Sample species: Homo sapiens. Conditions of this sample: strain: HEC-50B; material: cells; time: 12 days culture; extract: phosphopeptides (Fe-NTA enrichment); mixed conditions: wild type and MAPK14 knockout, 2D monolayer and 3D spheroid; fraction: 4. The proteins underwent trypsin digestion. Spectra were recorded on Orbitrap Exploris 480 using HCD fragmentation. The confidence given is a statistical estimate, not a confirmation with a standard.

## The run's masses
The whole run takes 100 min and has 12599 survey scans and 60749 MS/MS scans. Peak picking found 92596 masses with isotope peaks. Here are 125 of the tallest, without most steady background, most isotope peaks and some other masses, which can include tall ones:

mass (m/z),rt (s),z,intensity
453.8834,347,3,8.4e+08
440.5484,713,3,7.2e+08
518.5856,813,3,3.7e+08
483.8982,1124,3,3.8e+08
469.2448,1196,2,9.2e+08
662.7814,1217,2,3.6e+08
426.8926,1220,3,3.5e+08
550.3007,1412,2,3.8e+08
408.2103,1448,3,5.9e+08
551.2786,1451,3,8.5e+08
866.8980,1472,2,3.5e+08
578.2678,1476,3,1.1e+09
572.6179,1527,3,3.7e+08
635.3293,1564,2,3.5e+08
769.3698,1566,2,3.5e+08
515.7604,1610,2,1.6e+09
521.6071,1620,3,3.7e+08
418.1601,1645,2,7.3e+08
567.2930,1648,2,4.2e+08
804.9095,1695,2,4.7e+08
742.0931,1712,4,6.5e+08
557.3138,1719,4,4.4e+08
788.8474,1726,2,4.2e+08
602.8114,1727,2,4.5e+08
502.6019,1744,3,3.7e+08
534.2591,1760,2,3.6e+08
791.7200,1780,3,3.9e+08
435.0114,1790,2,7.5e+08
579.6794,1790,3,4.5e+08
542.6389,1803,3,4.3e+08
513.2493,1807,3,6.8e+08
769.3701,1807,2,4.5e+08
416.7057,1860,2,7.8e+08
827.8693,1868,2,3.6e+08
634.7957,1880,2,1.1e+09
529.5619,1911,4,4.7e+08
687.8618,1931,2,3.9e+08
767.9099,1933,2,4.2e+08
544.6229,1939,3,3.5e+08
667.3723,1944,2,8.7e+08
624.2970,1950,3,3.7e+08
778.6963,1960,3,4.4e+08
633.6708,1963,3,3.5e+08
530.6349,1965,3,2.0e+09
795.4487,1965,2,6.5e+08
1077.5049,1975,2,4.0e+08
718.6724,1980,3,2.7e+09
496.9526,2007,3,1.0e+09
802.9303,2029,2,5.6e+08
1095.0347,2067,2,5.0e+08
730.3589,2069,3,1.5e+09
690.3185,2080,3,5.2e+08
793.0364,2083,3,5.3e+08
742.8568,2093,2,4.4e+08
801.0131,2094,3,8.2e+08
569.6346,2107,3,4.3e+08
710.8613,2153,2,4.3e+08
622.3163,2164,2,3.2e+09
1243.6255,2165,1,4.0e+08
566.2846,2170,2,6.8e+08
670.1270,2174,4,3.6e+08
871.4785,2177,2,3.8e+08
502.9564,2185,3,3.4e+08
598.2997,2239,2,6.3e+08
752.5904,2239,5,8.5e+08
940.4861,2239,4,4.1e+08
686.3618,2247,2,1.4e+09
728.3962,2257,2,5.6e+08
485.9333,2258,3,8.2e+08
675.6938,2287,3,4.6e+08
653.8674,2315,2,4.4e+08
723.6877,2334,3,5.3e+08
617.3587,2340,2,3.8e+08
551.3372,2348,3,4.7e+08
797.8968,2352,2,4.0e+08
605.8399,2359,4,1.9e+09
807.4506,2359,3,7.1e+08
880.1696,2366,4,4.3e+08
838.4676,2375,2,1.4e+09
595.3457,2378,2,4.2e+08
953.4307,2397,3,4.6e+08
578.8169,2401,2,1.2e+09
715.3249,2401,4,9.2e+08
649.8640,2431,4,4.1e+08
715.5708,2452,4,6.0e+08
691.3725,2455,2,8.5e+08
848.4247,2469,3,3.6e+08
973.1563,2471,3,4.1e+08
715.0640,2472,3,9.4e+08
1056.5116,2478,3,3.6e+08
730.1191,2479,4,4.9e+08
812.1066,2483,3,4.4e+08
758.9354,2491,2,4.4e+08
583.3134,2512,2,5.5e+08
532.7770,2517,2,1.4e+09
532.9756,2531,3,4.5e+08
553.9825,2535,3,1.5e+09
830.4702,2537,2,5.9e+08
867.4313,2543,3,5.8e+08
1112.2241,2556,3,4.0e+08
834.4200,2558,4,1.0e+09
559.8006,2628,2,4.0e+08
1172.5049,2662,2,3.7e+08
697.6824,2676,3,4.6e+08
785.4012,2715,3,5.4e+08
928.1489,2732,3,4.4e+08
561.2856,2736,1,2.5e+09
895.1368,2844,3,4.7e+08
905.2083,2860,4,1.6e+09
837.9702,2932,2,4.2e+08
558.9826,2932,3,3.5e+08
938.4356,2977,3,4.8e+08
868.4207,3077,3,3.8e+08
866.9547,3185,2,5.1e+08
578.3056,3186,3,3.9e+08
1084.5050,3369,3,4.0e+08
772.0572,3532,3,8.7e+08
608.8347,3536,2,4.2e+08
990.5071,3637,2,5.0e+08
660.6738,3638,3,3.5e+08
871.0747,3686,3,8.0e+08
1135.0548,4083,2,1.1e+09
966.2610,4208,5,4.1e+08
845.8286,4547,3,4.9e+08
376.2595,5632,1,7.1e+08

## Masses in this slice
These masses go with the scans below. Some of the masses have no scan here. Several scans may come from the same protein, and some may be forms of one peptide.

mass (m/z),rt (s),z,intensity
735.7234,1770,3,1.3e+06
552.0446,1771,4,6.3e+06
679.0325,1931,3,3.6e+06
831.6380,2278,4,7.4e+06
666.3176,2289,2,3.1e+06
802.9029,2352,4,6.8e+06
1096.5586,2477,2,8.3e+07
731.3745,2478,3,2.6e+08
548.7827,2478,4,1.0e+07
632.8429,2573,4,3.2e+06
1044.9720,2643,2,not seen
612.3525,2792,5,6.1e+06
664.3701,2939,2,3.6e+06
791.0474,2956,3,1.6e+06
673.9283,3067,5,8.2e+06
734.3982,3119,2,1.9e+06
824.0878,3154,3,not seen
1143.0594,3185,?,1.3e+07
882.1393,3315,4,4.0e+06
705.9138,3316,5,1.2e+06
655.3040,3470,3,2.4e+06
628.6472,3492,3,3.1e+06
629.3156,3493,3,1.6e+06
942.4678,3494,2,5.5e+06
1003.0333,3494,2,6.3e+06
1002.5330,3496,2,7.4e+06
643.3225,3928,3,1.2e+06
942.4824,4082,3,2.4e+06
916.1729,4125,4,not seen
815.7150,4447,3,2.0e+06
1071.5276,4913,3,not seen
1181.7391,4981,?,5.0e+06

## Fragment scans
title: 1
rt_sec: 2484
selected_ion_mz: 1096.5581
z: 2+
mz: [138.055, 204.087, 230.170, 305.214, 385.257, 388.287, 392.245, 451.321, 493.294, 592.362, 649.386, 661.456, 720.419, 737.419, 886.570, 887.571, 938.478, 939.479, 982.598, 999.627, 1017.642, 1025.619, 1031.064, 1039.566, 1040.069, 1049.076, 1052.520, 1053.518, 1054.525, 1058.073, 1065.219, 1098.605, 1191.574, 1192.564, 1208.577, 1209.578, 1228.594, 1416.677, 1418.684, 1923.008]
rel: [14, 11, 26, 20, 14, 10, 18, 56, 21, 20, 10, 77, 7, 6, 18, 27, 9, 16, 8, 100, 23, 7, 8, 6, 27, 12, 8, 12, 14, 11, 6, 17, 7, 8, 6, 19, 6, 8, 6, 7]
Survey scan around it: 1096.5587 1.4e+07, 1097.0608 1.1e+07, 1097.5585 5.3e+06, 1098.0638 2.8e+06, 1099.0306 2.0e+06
Peptide matches: {"(+304.21)-STVGSSDNSS(+79.97)PQPLK(+304.21)": "85%", "(+304.21)-STVGSSDNS(+79.97)SPQPLK(+304.21)": "15%"}
Assignments under the best match:
305.214	tag ion
392.245	b1
451.321	y1
493.294	b2
592.362	b3
649.386	b4
661.456	y3
886.570	y5
938.478	b7
1052.520	b8
1208.577	b10-H3PO4

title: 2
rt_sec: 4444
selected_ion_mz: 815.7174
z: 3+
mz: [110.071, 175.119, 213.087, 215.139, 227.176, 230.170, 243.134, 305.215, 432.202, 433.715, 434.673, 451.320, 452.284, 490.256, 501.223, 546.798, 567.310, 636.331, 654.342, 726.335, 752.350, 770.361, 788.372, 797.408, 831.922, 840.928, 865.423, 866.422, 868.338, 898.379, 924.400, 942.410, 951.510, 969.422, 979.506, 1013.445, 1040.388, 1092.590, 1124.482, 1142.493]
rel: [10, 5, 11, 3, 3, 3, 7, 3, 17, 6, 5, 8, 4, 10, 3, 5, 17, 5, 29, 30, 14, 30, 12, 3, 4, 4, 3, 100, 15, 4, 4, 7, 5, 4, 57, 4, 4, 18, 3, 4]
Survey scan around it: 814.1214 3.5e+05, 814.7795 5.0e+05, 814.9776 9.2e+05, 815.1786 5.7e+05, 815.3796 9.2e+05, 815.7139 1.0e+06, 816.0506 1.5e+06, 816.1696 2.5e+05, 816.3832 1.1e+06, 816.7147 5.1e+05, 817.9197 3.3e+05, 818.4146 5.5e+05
Peptide matches: {"(+304.21)-FDSPDLLLEAGDPATS(+79.97)PC(+57.02)R": "95%"}
Assignments:
175.119	y1
213.087	internal-PD
215.139	internal-LE-CO
227.176	internal-LL
243.134	internal-LE
305.215	tag ion
432.202	y3
434.673	y7 2+
452.284	b1
501.223	y4-H3PO4
567.310	b2
636.331	b3-H2O
654.342	b3
770.361	y7-H3PO4
866.422	b5
868.338	y7
942.410	y9-H3PO4
951.510	a6
979.506	b6
1013.445	y10-H3PO4
1040.388	y9
1092.590	b7
1142.493	y11-H3PO4

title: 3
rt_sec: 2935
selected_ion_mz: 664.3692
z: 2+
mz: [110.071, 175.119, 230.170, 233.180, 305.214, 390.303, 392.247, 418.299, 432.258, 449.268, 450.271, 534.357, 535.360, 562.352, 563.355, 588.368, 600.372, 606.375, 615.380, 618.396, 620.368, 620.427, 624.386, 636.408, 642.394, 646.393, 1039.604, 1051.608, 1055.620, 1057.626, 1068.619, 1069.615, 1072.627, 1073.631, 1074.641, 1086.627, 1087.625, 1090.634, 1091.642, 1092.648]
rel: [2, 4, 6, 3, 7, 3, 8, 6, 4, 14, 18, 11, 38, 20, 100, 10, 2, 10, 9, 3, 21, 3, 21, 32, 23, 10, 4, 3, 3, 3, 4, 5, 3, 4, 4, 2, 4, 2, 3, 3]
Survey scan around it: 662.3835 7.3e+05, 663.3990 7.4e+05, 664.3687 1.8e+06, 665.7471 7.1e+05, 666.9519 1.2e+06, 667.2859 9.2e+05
Peptide matches: {"(+304.21)-IST(+79.97)PLTGVR": "80%", "(+304.21)-IS(+79.97)TPLTGVR": "15%"}
Assignments under the best match:
175.119	y1
305.214	tag ion
390.303	a1
418.299	b1
432.258	y4
588.368	b3-H3PO4
615.380	parent-H3PO4 2+
624.386	y6-H2O
642.394	y6

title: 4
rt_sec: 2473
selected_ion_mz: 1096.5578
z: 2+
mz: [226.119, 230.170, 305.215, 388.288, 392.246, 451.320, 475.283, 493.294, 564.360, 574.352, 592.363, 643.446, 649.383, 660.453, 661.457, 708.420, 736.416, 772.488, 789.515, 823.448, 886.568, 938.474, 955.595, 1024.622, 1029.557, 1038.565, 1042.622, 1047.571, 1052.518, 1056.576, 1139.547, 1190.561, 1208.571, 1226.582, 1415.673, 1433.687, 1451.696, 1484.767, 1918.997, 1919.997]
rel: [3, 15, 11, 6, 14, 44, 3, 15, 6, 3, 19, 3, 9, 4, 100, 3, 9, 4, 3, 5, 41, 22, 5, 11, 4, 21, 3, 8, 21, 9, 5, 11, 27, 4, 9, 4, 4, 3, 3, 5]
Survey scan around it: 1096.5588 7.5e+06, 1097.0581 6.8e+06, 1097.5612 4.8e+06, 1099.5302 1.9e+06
Same precursor as scan 1 and at about the same time. The peaks in common include scan 1's b2, b3, b4, b7, b8, y1, y3 and y5.
Peptide matches: {"(+304.21)-STVGSSDNSS(+79.97)PQPLK(+304.21)": "99%"}
Assignments:
226.119	internal-PQ
305.215	tag ion
392.246	b1
451.320	y1
475.283	b2-H2O
493.294	b2
574.352	b3-H2O
592.363	b3
643.446	y3-H2O
649.383	b4
661.457	y3
708.420	a5
736.416	b5
772.488	y4-NH3
789.515	y4
823.448	b6
886.568	y5
938.474	b7
955.595	y6-H3PO4
1042.622	y7-H3PO4
1047.571	parent-H3PO4 2+
1052.518	b8
1139.547	b9
1208.571	b10-H3PO4
1433.687	b12-H3PO4

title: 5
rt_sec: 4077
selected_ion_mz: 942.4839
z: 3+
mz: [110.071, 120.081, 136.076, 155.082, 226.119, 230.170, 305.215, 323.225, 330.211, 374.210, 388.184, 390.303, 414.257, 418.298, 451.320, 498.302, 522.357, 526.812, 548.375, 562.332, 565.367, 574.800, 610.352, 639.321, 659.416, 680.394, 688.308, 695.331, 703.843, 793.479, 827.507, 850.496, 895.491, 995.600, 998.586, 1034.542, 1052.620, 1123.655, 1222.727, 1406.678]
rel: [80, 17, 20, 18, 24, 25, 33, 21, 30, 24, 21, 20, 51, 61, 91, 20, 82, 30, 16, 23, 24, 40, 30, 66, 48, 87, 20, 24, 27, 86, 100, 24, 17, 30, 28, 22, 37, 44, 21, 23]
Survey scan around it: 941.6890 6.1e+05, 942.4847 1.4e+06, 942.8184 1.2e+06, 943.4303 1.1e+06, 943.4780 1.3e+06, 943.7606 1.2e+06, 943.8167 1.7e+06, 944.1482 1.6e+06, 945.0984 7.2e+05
Peptide matches: {"(+304.21)-IFDLGS(+79.97)DNEEVVAGPAPAHAK(+304.21)": "99%"}
Assignments:
110.071	H immonium
120.081	F immonium
155.082	internal-GP
226.119	internal-AGP
305.215	tag ion
330.211	y3 2+
390.303	a1
414.257	y5 2+
418.298	b1
451.320	y1
498.302	y7 2+
522.357	y2
526.812	y8 2+
562.332	y9 2+
565.367	b2
659.416	y3
680.394	b3
793.479	b4
827.507	y5
850.496	b5
995.600	y7
1034.542	b7-H3PO4
1052.620	y8
1123.655	y9
1222.727	y10
1406.678	b10-H3PO4

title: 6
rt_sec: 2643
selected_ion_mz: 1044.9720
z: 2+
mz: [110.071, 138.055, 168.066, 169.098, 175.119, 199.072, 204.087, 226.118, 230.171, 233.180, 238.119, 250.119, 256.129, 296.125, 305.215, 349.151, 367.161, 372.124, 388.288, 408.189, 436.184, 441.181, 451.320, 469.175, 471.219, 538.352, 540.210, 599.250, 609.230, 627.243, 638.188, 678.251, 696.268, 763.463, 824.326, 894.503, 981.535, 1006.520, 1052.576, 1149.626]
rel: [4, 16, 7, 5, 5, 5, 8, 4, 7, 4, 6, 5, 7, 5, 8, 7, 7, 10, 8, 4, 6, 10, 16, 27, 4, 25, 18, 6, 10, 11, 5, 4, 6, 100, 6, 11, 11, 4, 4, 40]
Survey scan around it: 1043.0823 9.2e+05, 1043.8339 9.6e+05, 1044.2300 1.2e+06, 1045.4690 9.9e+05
Peptide matches: {"(+42.01)-MES(+79.97)PASSQPASMPQSK(+304.21)": "99%"}
Assignments:
169.098	internal-PA
226.118	internal-QP
238.119	internal-PAS-H2O
256.129	internal-PAS
305.215	tag ion
372.124	b3-H3PO4
451.320	y1
469.175	b4-H3PO4
471.219	internal-PASSQ
538.352	y2
540.210	b5-H3PO4
627.243	b6-H3PO4
638.188	b5
763.463	y4
894.503	y5
981.535	y6
1052.576	y7
1149.626	y8

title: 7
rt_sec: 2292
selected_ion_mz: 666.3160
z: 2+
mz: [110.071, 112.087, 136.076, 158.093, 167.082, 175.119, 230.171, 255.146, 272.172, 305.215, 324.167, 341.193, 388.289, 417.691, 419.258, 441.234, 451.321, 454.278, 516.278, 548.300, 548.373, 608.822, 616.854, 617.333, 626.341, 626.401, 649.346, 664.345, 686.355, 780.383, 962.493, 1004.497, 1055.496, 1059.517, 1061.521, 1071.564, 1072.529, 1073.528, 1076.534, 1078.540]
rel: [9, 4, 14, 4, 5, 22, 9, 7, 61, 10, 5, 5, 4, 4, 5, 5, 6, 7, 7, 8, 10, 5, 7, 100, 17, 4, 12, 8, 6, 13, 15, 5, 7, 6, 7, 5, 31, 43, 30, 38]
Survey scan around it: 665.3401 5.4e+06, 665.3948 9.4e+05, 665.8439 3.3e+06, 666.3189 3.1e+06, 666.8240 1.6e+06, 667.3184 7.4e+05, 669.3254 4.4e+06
Peptide matches: {"(+304.21)-NETMLS(+79.97)PR": "90%"}
Assignments:
112.087	R-NH3 immonium
158.093	y1-NH3
175.119	y1
255.146	y2-NH3
272.172	y2
305.215	tag ion
341.193	y3-H3PO4
419.258	b1
454.278	y4-H3PO4
548.300	b2
617.333	parent-H3PO4 2+
649.346	b3
780.383	b4
962.493	b6-H3PO4

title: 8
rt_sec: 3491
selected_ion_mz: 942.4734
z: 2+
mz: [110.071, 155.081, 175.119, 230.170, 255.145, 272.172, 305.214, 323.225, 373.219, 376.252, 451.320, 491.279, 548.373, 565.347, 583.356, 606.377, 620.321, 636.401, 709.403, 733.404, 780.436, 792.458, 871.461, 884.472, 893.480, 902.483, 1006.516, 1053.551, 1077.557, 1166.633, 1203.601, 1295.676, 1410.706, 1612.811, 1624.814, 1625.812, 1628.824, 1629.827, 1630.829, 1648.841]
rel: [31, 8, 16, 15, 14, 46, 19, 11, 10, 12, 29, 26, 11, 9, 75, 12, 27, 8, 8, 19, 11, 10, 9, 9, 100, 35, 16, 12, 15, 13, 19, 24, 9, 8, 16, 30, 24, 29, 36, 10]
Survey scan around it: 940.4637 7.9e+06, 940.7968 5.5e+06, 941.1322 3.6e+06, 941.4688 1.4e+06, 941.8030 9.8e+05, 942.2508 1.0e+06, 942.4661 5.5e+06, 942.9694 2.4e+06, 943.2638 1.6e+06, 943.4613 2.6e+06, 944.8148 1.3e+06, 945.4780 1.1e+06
Peptide matches: {"(+304.21)-ADEIC(+57.02)IAGS(+79.97)PLTPR": "90%"}
Assignments:
175.119	y1
255.145	y2-NH3
272.172	y2
305.214	tag ion
373.219	y3
376.252	b1
491.279	b2
565.347	y5-H2O
583.356	y5
620.321	b3
709.403	y7-H3PO4
733.404	b4
780.436	y8-H3PO4
893.480	parent-H3PO4 2+
1006.516	b6
1053.551	y10-H3PO4
1077.557	b7
1166.633	y11-H3PO4
1203.601	b9-H3PO4
1295.676	y12-H3PO4
1410.706	y13-H3PO4

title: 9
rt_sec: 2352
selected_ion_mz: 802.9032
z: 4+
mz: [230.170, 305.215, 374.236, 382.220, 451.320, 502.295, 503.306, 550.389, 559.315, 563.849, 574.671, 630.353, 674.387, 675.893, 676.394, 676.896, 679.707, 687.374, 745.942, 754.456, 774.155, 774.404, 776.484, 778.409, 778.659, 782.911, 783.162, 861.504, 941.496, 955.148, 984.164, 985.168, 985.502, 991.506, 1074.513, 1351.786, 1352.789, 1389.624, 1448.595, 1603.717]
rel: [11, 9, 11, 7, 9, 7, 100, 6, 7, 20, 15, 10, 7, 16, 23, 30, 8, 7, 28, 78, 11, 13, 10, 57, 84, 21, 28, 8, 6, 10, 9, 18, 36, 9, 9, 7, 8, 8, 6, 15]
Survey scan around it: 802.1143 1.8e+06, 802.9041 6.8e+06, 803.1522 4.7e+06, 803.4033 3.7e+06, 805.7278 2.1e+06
Peptide matches: {"(+304.21)-S(+79.97)QGAGSGQDEADVDPQRPPRPEVK(+304.21)": "99%"}
Assignments:
305.215	tag ion
382.220	internal-PQR
451.320	y1
502.295	b2-H3PO4
503.306	y10 3+
550.389	y2
559.315	b3-H3PO4
563.849	y7 2+
574.671	y12 3+
630.353	b4-H3PO4
679.707	y15 3+
687.374	b5-H3PO4
745.942	y10-NH3 2+
754.456	y10 2+
774.404	b6-H3PO4
776.484	y4
778.409	parent-H3PO4 4+
778.659	parent-H3PO4 4+ 13C
861.504	y12 2+
1074.513	b9-H3PO4
1389.624	b12-H3PO4
1603.717	b14-H3PO4

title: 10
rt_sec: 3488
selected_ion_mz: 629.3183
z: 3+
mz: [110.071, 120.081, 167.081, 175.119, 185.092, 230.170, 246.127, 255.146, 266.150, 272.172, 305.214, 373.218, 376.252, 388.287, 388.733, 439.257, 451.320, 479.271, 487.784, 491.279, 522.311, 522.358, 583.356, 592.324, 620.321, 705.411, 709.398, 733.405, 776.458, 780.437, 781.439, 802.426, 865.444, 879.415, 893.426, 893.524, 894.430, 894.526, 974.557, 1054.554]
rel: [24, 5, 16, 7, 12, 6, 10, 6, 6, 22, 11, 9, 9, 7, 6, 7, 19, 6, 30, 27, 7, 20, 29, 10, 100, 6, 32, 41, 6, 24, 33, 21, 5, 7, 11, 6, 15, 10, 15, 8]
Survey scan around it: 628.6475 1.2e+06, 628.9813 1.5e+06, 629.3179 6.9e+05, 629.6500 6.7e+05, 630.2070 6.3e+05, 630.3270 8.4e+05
Peptide matches: {"(+304.21)-ADEIC(+57.02)IAGS(+79.97)PLTPR with an M+2 precursor": "99%"}
Assignments:
175.119	y1
255.146	y2-NH3
272.172	y2
305.214	tag ion
373.218	y3
376.252	b1
491.279	b2
583.356	y5
592.324	a3
620.321	b3
705.411	a4
709.398	y7-H3PO4
733.405	b4
780.437	y8-H3PO4
781.439	y8-H3PO4 13C
893.524	y9-H3PO4
894.526	y9-H3PO4 13C

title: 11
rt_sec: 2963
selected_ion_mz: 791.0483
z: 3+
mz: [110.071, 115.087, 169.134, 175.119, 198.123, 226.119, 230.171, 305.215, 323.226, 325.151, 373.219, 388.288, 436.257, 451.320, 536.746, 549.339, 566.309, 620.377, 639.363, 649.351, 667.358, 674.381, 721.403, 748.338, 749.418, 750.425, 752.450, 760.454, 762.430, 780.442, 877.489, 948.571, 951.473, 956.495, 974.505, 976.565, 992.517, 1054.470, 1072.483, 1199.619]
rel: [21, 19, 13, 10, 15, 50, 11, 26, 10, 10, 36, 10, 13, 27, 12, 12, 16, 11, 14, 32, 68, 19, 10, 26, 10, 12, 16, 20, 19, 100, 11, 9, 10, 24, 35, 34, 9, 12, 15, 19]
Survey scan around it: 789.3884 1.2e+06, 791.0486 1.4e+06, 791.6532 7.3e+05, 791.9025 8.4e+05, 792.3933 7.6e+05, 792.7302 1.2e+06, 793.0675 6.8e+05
Peptide matches: {"(+304.21)-SSSTLPVPQPSS(+79.97)APPT(+79.97)PTR": "50%", "(+304.21)-SSSTLPVPQPS(+79.97)SAPPT(+79.97)PTR": "45%"}
Assignments under the best match:
175.119	y1
198.123	internal-PQ-CO
226.119	internal-PQ
305.215	tag ion
373.219	y3
536.746	y10-H3PO4 2+
566.309	b3
639.363	a4
649.351	b4-H2O
667.358	b4
721.403	y7-H3PO4
748.338	y6
752.450	a5
762.430	b5-H2O
780.442	b5
877.489	b6
948.571	a7
976.565	b7
1072.483	y10-H3PO4

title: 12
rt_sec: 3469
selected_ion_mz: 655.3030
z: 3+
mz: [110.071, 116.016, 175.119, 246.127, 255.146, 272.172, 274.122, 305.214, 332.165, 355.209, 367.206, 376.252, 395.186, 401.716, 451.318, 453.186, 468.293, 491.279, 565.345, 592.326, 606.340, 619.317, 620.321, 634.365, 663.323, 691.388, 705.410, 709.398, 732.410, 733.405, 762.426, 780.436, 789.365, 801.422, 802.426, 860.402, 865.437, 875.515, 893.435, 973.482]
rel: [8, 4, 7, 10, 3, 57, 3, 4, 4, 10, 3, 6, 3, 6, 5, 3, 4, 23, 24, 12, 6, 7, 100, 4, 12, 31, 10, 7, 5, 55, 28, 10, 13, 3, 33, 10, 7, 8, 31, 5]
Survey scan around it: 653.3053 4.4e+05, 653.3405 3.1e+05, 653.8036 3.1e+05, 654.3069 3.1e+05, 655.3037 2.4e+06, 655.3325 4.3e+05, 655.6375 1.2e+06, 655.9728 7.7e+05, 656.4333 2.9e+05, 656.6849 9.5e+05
Against scan 8, the neutral mass is about 79.95 Da heavier. Shared peaks include scan 8's b1, b2, b3, b4, y1 and y2. Moved by the same mass: scan 8's y5 to 663.323.
Peptide matches: {"(+304.21)-ADEIC(+57.02)IAGS(+79.97)PLT(+79.97)PR": "99%"}
Assignments:
175.119	y1
246.127	internal-IC(+57.02)-CO
255.146	y2-NH3
272.172	y2
274.122	internal-IC(+57.02)
305.214	tag ion
332.165	y5 2+
355.209	y3-H3PO4
376.252	b1
395.186	y7-H3PO4 2+
453.186	y3
468.293	y4-H3PO4
491.279	b2
565.345	y5-H3PO4
592.326	a3
620.321	b3
663.323	y5
705.410	a4
733.405	b4
789.365	y7-H3PO4
860.402	y8-H3PO4
865.437	a5
893.435	b5
973.482	y9-H3PO4

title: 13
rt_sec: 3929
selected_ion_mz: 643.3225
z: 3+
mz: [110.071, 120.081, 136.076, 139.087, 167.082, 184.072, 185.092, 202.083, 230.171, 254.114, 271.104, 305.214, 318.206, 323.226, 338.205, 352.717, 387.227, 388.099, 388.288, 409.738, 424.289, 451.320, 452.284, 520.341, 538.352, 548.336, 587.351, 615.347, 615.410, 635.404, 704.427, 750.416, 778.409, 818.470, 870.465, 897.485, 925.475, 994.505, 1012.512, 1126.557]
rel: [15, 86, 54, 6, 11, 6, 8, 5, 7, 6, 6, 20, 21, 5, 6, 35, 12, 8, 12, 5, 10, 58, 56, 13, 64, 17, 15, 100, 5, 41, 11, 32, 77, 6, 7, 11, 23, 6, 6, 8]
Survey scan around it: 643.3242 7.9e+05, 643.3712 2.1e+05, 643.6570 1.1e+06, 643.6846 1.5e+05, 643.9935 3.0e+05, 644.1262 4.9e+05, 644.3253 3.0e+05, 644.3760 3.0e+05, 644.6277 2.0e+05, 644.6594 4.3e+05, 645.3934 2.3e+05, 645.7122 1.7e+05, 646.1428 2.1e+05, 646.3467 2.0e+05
Peptide matches: {"(+304.21)-FYYFSNS(+79.97)PSK(+304.21)": "99%"}
Assignments:
120.081	F immonium
136.076	Y immonium
167.082	internal-PS-H2O
184.072	internal-SN-H2O
185.092	internal-PS
202.083	internal-SN
305.214	tag ion
318.206	y3 2+
352.717	y4-H3PO4 2+
409.738	y5-H3PO4 2+
424.289	a1
451.320	y1
452.284	b1
520.341	y2-H2O
538.352	y2
587.351	a2
615.347	b2
635.404	y3
704.427	y4-H3PO4
750.416	a3
778.409	b3
818.470	y5-H3PO4
897.485	a4
925.475	b4
994.505	b5-H2O
1012.512	b5
1126.557	b6

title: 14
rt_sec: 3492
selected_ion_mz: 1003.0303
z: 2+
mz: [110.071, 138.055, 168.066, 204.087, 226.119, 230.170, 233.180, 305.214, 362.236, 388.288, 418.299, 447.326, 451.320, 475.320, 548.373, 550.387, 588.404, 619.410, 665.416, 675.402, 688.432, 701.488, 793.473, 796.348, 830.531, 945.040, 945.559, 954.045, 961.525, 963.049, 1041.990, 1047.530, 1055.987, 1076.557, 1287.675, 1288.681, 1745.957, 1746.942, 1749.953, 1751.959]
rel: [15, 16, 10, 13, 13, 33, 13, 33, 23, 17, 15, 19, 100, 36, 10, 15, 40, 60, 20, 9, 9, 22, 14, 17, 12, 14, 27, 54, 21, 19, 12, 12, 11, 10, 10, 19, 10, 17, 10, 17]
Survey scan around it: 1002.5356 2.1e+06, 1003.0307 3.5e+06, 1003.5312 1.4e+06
Peptide matches: {"(+304.21)-GILLEDGSES(+79.97)PAK(+304.21) with an M+1 precursor": "95%"}
Assignments:
305.214	tag ion
362.236	b1
447.326	a2
451.320	y1
475.320	b2
588.404	b3
619.410	y3
688.432	y4-H3PO4
701.488	b4
830.531	b5
945.559	b6
961.525	y7-H3PO4
1076.557	y8-H3PO4
1287.675	b10-H3PO4
1288.681	b10-H3PO4 13C

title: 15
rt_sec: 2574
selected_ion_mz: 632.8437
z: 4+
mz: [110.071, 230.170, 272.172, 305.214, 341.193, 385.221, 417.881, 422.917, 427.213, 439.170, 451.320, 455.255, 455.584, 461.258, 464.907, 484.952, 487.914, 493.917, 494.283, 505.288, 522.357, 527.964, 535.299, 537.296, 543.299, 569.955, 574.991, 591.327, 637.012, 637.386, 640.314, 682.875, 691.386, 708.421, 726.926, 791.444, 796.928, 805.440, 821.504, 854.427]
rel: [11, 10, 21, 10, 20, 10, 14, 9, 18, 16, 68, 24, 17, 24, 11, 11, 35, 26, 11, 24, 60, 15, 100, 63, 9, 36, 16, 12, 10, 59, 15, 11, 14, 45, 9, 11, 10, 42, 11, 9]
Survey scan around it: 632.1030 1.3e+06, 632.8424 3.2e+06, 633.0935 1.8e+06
Peptide matches: {"(+304.21)-RTES(+79.97)RQHLSVELADAK(+304.21)": "70%", "(+304.21)-RT(+79.97)ESRQHLSVELADAK(+304.21)": "30%"}
Assignments under the best match:
110.071	H immonium
305.214	tag ion
427.213	b7 3+
451.320	y1
464.907	b8 3+
493.917	b9 3+
522.357	y2
569.955	b11 3+
591.327	b7-H3PO4 2+
637.386	y3
640.314	b7 2+
708.421	y4
805.440	b11-H3PO4 2+
821.504	y5
854.427	b11 2+

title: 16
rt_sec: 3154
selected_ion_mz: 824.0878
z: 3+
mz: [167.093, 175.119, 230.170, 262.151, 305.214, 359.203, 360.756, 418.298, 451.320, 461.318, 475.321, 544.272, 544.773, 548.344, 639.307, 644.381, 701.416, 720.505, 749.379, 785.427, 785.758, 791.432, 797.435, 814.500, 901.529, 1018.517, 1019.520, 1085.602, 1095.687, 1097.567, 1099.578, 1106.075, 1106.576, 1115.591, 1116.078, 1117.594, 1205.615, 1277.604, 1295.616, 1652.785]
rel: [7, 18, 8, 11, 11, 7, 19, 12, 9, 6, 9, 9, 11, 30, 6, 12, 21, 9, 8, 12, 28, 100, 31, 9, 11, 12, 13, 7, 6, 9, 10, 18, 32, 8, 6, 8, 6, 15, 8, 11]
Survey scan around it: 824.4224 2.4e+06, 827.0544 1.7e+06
Peptide matches: {"(+304.21)-LGPELSPSPTS(+79.97)PTATSTTPSR with an M+2 precursor": "80%", "(+304.21)-LGPELSPS(+79.97)PTSPTATSTTPSR with an M+2 precursor": "5%"}
Assignments under the best match:
175.119	y1
262.151	y2
305.214	tag ion
359.203	y3
418.298	b1
475.321	b2
544.272	y5-NH3
701.416	b4
749.379	y7
814.500	b5
901.529	b6
1018.517	y10
1019.520	y10 13C

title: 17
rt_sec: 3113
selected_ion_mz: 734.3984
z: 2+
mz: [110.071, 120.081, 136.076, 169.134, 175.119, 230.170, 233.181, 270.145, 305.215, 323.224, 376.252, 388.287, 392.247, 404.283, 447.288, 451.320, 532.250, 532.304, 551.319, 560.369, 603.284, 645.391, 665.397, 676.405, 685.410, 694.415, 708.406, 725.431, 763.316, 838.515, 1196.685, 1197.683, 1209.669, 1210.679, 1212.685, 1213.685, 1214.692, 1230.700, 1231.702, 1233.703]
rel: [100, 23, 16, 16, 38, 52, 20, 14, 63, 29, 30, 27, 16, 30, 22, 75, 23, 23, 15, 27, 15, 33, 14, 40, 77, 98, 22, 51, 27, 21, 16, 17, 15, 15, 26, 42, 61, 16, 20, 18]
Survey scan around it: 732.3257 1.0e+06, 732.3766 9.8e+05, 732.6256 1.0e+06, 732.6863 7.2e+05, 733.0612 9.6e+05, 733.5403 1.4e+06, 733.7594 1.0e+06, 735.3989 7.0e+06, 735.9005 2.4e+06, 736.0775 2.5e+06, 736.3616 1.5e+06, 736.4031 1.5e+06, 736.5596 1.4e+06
Peptide matches: {"(+304.21)-ASS(+79.97)LPPIVGSR": "65%", "(+304.21)-AS(+79.97)SLPPIVGSR": "20%"}
Assignments under the best match:
175.119	y1
305.215	tag ion
376.252	b1
532.304	b3-H3PO4
551.319	internal-PPIVGS
645.391	b4-H3PO4
685.410	parent-H3PO4 2+
708.406	y7-NH3
725.431	y7
838.515	y8

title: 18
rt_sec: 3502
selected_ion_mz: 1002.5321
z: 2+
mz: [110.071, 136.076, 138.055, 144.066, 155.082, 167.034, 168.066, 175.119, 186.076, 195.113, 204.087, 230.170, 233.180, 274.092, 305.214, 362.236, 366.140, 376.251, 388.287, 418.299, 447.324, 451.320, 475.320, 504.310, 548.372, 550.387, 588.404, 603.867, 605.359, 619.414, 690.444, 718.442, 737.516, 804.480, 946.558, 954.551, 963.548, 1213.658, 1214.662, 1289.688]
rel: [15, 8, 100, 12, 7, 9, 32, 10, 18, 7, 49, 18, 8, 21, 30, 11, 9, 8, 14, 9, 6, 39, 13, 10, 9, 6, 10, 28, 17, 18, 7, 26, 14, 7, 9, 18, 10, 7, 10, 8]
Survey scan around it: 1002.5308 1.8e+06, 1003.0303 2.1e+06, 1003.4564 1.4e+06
Peptide matches: {"(+304.21)-GILLEDGSES(+79.97)PAK(+304.21)": "70%", "(+304.21)-GILLEDGS(+79.97)ESPAK(+304.21)": "20%"}
Assignments under the best match:
305.214	tag ion
362.236	b1
447.324	a2
451.320	y1
475.320	b2
588.404	b3
619.414	y3

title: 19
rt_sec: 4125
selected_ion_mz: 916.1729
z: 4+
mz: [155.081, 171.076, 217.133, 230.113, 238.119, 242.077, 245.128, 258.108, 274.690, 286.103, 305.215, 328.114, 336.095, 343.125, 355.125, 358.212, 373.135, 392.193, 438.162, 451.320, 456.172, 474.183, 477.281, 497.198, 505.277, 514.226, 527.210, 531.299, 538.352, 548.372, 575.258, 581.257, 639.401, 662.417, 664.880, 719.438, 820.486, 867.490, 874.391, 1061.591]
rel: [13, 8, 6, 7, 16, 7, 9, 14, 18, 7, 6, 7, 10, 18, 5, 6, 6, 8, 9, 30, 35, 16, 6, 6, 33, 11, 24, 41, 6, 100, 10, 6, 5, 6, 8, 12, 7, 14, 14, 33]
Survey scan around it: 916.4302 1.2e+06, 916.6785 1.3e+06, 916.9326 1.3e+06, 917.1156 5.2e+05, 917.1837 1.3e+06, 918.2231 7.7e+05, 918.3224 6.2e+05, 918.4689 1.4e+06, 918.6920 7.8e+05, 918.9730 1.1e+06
Peptide matches: {"(+42.01)-AGSDTAPFLS(+79.97)QADDPDDGPVPGTPGLPGSTGNPK(+304.21)": "50%", "(+42.01)-AGSDTAPFLSQADDPDDGPVPGT(+79.97)PGLPGSTGNPK(+304.21)": "35%"}
Assignments under the best match:
155.081	internal-GP
171.076	b2
217.133	internal-PF-CO
230.113	a3
245.128	internal-PF
258.108	b3
274.690	y2 2+
305.215	tag ion
328.114	internal-DDP
355.125	b4-H2O
358.212	internal-PFL
373.135	b4
451.320	y1
456.172	b5-H2O
474.183	b5
514.226	internal-PGSTGN
527.210	b6-H2O
531.299	y8 2+
548.372	y2
581.257	internal-PDDGPV
662.417	y3
664.880	y11 2+
719.438	y4
820.486	y5
1061.591	y8

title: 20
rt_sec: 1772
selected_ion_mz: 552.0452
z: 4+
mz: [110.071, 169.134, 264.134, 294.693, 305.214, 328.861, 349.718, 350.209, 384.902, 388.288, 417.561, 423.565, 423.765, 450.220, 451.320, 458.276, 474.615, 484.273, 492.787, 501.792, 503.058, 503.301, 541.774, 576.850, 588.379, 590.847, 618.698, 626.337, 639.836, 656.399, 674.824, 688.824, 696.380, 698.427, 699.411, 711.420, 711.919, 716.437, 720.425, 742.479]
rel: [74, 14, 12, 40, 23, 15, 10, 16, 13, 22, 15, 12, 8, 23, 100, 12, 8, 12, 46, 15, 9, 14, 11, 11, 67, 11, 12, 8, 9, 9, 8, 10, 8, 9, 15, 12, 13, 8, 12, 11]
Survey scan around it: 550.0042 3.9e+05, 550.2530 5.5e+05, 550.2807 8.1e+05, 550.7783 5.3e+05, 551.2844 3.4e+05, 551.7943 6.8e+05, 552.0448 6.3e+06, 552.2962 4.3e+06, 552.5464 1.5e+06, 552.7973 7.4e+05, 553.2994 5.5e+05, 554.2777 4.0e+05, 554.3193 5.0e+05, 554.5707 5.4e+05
Peptide matches: {"(+304.21)-RQTRS(+79.97)S(+79.97)PVLQHK(+304.21)": "95%"}
Assignments:
110.071	H immonium
294.693	y2 2+
305.214	tag ion
350.209	y3-NH3 2+
423.765	b4 2+
451.320	y1
458.276	b5-H3PO4 2+
541.774	b6-H3PO4 2+
588.379	y2
639.836	b8-H3PO4 2+
688.824	b8 2+
696.380	b9-H3PO4 2+
698.427	y3-H2O
699.411	y3-NH3
716.437	y3

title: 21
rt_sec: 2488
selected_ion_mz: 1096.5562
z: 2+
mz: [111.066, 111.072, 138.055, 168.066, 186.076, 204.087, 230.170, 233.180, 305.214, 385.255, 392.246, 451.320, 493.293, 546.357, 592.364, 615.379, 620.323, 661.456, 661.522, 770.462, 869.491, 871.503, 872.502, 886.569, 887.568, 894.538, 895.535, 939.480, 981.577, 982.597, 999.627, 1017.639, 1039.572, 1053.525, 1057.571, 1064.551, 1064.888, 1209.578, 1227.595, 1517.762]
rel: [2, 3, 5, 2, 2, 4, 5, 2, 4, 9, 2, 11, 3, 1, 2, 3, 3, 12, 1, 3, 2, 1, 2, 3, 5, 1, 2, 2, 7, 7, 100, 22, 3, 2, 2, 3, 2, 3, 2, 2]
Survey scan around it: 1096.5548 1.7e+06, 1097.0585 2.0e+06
Peptide matches: {"(+304.21)-STVGSSDNSS(+79.97)PQPLK(+304.21)": "40%", "(+304.21)-STVGSS(+79.97)DNSSPQPLK(+304.21)": "20%", "(+304.21)-STVGS(+79.97)SDNSSPQPLK(+304.21)": "15%", "(+304.21)-STVGSSDNS(+79.97)SPQPLK(+304.21)": "10%"}
Assignments under the best match:
305.214	tag ion
392.246	b1
451.320	y1
493.293	b2
592.364	b3
661.456	y3
886.569	y5

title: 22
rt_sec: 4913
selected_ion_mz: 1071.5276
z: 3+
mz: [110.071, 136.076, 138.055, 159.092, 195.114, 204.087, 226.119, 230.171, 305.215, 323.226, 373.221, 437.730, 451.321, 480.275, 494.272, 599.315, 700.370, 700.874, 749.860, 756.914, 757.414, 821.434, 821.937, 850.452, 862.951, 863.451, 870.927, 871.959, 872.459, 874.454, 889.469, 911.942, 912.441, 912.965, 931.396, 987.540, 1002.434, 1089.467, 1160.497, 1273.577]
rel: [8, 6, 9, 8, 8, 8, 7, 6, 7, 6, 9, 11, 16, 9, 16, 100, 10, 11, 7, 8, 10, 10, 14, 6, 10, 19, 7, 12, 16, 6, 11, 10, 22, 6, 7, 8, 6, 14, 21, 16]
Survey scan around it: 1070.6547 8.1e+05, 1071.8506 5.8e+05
Peptide matches: {"(+304.21)-SRPC(+57.02)S(+79.97)LPVSELETVIASAC(+57.02)GDPETPR": "55%", "(+304.21)-S(+79.97)RPC(+57.02)SLPVSELETVIASAC(+57.02)GDPETPR": "35%"}
Assignments under the best match:
305.215	tag ion
373.221	y3
437.730	b5-H3PO4 2+
494.272	b6-H3PO4 2+
599.315	y5
700.370	b10-H3PO4 2+
700.874	b10-H3PO4 2+ 13C
756.914	b11-H3PO4 2+
757.414	b11-H3PO4 2+ 13C
821.434	b12-H3PO4 2+
821.937	b12-H3PO4 2+ 13C
871.959	b13-H3PO4 2+
872.459	b13-H3PO4 2+ 13C
874.454	b5-H3PO4
911.942	b13-H2O 2+
912.441	b13-NH3 2+
931.396	y8
987.540	b6-H3PO4
1002.434	y9
1089.467	y10
1160.497	y11
1273.577	y12

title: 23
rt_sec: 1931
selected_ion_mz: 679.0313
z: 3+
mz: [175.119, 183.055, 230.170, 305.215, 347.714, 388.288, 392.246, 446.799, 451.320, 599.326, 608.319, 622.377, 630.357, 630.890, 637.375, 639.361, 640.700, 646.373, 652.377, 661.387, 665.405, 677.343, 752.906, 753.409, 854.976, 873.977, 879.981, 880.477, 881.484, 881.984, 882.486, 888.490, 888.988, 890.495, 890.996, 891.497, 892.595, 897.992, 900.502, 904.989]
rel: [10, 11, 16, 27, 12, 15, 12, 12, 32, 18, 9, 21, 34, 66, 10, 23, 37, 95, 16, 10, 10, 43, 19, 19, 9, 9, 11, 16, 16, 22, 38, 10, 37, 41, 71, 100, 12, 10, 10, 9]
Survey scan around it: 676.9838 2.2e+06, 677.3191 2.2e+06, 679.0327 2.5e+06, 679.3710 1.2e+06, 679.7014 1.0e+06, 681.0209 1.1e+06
Peptide matches: {"(+304.21)-SSES(+79.97)PRDSVVRK(+304.21)": "90%"}
Assignments:
305.215	tag ion
392.246	b1
446.799	y5 2+
451.320	y1
608.319	b3
622.377	y8-NH3 2+
630.890	y8 2+
646.373	parent-H3PO4 3+
665.405	y9-H3PO4 2+
677.343	b4-H3PO4
892.595	y5

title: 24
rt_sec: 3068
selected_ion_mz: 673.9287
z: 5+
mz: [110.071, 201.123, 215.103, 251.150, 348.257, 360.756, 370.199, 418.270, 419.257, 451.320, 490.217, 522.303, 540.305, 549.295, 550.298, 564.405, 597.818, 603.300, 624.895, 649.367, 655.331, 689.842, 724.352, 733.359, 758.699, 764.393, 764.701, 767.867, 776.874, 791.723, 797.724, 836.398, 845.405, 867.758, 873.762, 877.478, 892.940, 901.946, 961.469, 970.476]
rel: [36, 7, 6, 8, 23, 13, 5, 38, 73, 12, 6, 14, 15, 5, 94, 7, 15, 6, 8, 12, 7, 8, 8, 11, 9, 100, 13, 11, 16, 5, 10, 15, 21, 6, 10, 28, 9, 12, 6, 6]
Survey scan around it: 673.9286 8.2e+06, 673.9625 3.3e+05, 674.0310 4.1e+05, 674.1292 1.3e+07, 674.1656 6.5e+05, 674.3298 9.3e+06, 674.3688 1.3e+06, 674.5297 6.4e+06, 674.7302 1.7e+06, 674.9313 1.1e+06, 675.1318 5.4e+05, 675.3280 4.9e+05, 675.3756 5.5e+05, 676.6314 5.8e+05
Peptide matches: {"(+304.21)-NMVDLVNTHHLHSSS(+79.97)DDEDDRLK(+304.21)": "75%", "(+304.21)-NMVDLVNTHHLHSS(+79.97)SDDEDDRLK(+304.21)": "20%"}
Assignments under the best match:
110.071	H immonium
215.103	internal-VD
251.150	internal-HL
360.756	y3 2+
418.270	y4 2+
419.257	b1
451.320	y1
490.217	internal-NTHH
522.303	a2
540.305	y6 2+
550.298	b2
564.405	y2
597.818	y7 2+
649.367	b3
655.331	y8 2+
689.842	y9-H3PO4 2+
733.359	y10-H3PO4 2+
764.393	b4
776.874	y11-H3PO4 2+
845.405	y12-H3PO4 2+
877.478	b5
901.946	y13-H3PO4 2+
970.476	y14-H3PO4 2+

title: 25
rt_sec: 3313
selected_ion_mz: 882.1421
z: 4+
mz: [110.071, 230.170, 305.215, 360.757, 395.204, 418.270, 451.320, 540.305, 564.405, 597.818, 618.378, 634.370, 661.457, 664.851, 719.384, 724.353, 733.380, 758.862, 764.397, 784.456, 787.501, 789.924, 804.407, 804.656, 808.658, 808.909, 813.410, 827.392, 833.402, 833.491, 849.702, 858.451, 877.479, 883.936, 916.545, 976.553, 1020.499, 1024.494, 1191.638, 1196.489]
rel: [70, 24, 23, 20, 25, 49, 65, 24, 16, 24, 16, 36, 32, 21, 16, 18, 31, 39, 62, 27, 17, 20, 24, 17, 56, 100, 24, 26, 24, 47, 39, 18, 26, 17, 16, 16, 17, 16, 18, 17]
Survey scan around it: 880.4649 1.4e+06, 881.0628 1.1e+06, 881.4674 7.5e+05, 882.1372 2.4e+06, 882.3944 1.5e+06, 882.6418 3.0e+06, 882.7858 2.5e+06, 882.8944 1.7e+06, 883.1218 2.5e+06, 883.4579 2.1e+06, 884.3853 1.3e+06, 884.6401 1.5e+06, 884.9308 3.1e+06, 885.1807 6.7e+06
Peptide matches: {"(+304.21)-NMVDLVNTHHLHS(+79.97)S(+79.97)S(+79.97)DDEDDRLK(+304.21)": "95%"}
Assignments:
110.071	H immonium
305.215	tag ion
360.757	y3 2+
418.270	y4 2+
451.320	y1
540.305	y6 2+
564.405	y2
597.818	y7 2+
664.851	b9 2+
733.380	b10 2+
764.397	b4
789.924	b11 2+
858.451	b12 2+
877.479	b5
976.553	b6
1191.638	b8

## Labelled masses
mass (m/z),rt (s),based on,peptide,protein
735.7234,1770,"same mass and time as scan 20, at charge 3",(+304.21)-RQTRS(+79.97)S(+79.97)PVLQHK(+304.21),CCDC88A
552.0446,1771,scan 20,(+304.21)-RQTRS(+79.97)S(+79.97)PVLQHK(+304.21),CCDC88A
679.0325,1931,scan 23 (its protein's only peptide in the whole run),(+304.21)-SSES(+79.97)PRDSVVRK(+304.21),HYCC2 (rests on one peptide)
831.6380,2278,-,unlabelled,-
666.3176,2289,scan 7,(+304.21)-NETMLS(+79.97)PR,RBL2
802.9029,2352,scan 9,(+304.21)-S(+79.97)QGAGSGQDEADVDPQRPPRPEVK(+304.21),DCDC2
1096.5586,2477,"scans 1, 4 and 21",(+304.21)-STVGSSDNSS(+79.97)PQPLK(+304.21),DCDC2
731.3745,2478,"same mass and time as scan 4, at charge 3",(+304.21)-STVGSSDNSS(+79.97)PQPLK(+304.21),DCDC2
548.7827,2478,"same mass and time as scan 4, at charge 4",(+304.21)-STVGSSDNSS(+79.97)PQPLK(+304.21),DCDC2
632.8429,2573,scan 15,(+304.21)-RTES(+79.97)RQHLSVELADAK(+304.21) (site uncertain),CCDC88A
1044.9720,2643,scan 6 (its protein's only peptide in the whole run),(+42.01)-MES(+79.97)PASSQPASMPQSK(+304.21),MAP2K3 (rests on one peptide)
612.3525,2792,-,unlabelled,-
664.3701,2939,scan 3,(+304.21)-IST(+79.97)PLTGVR (site uncertain),RBL2
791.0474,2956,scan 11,(+304.21)-SSSTLPVPQPSS(+79.97)APPT(+79.97)PTR (site uncertain),RBL2
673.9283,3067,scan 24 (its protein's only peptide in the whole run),(+304.21)-NMVDLVNTHHLHSSS(+79.97)DDEDDRLK(+304.21) (site uncertain),PPP6R1 (rests on one peptide)
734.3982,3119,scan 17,(+304.21)-ASS(+79.97)LPPIVGSR (site uncertain),DCDC2
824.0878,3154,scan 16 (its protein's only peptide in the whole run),(+304.21)-LGPELSPSPTS(+79.97)PTATSTTPSR with an M+2 precursor (site uncertain),ZFP36 (rests on one peptide)
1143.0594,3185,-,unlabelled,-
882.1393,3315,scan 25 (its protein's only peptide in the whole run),(+304.21)-NMVDLVNTHHLHS(+79.97)S(+79.97)S(+79.97)DDEDDRLK(+304.21),PPP6R1 (rests on one peptide)
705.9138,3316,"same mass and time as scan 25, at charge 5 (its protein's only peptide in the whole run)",(+304.21)-NMVDLVNTHHLHS(+79.97)S(+79.97)S(+79.97)DDEDDRLK(+304.21),PPP6R1 (rests on one peptide)
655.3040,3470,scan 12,(+304.21)-ADEIC(+57.02)IAGS(+79.97)PLT(+79.97)PR,RBL2
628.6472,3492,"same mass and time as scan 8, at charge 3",(+304.21)-ADEIC(+57.02)IAGS(+79.97)PLTPR,RBL2
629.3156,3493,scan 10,(+304.21)-ADEIC(+57.02)IAGS(+79.97)PLTPR with an M+2 precursor,RBL2
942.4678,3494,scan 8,(+304.21)-ADEIC(+57.02)IAGS(+79.97)PLTPR,RBL2
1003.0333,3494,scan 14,(+304.21)-GILLEDGSES(+79.97)PAK(+304.21) with an M+1 precursor,RBL2
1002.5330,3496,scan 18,(+304.21)-GILLEDGSES(+79.97)PAK(+304.21) (site uncertain),RBL2
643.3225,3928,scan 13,(+304.21)-FYYFSNS(+79.97)PSK(+304.21),RBL2
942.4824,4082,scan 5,(+304.21)-IFDLGS(+79.97)DNEEVVAGPAPAHAK(+304.21),FBXW5
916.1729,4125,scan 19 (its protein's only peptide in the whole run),(+42.01)-AGSDTAPFLS(+79.97)QADDPDDGPVPGTPGLPGSTGNPK(+304.21) (site uncertain),SPNS1 (rests on one peptide)
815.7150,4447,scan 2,(+304.21)-FDSPDLLLEAGDPATS(+79.97)PC(+57.02)R,FBXW5
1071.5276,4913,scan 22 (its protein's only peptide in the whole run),(+304.21)-SRPC(+57.02)S(+79.97)LPVSELETVIASAC(+57.02)GDPETPR (site uncertain),HECW1 (rests on one peptide)
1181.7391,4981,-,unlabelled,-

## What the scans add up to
- Scans 1, 4, 9, 17 and 21: 3 peptides of Doublecortin domain-containing protein 2 (DCDC2, Q9UHG0). These scans cover residues 238-248, 261-275 and 433-456 of its 476 residues.
- Scans 2 and 5: 2 peptides of F-box/WD repeat-containing protein 5 (FBXW5, Q969U6). These scans cover residues 260-299 of its 566 residues.
- Scans 3, 7, 8, 10, 11, 12, 13, 14 and 18: 6 peptides of Retinoblastoma-like protein 2 (RBL2, Q08999). These scans cover residues 399-407, 631-644, 971-989, 1063-1070, 1074-1083 and 1103-1115 of its 1139 residues.
- Scans 15 and 20: 2 peptides of Girdin (CCDC88A, Q3V6T2). These scans cover residues 242-257 and 1648-1659 of its 1871 residues.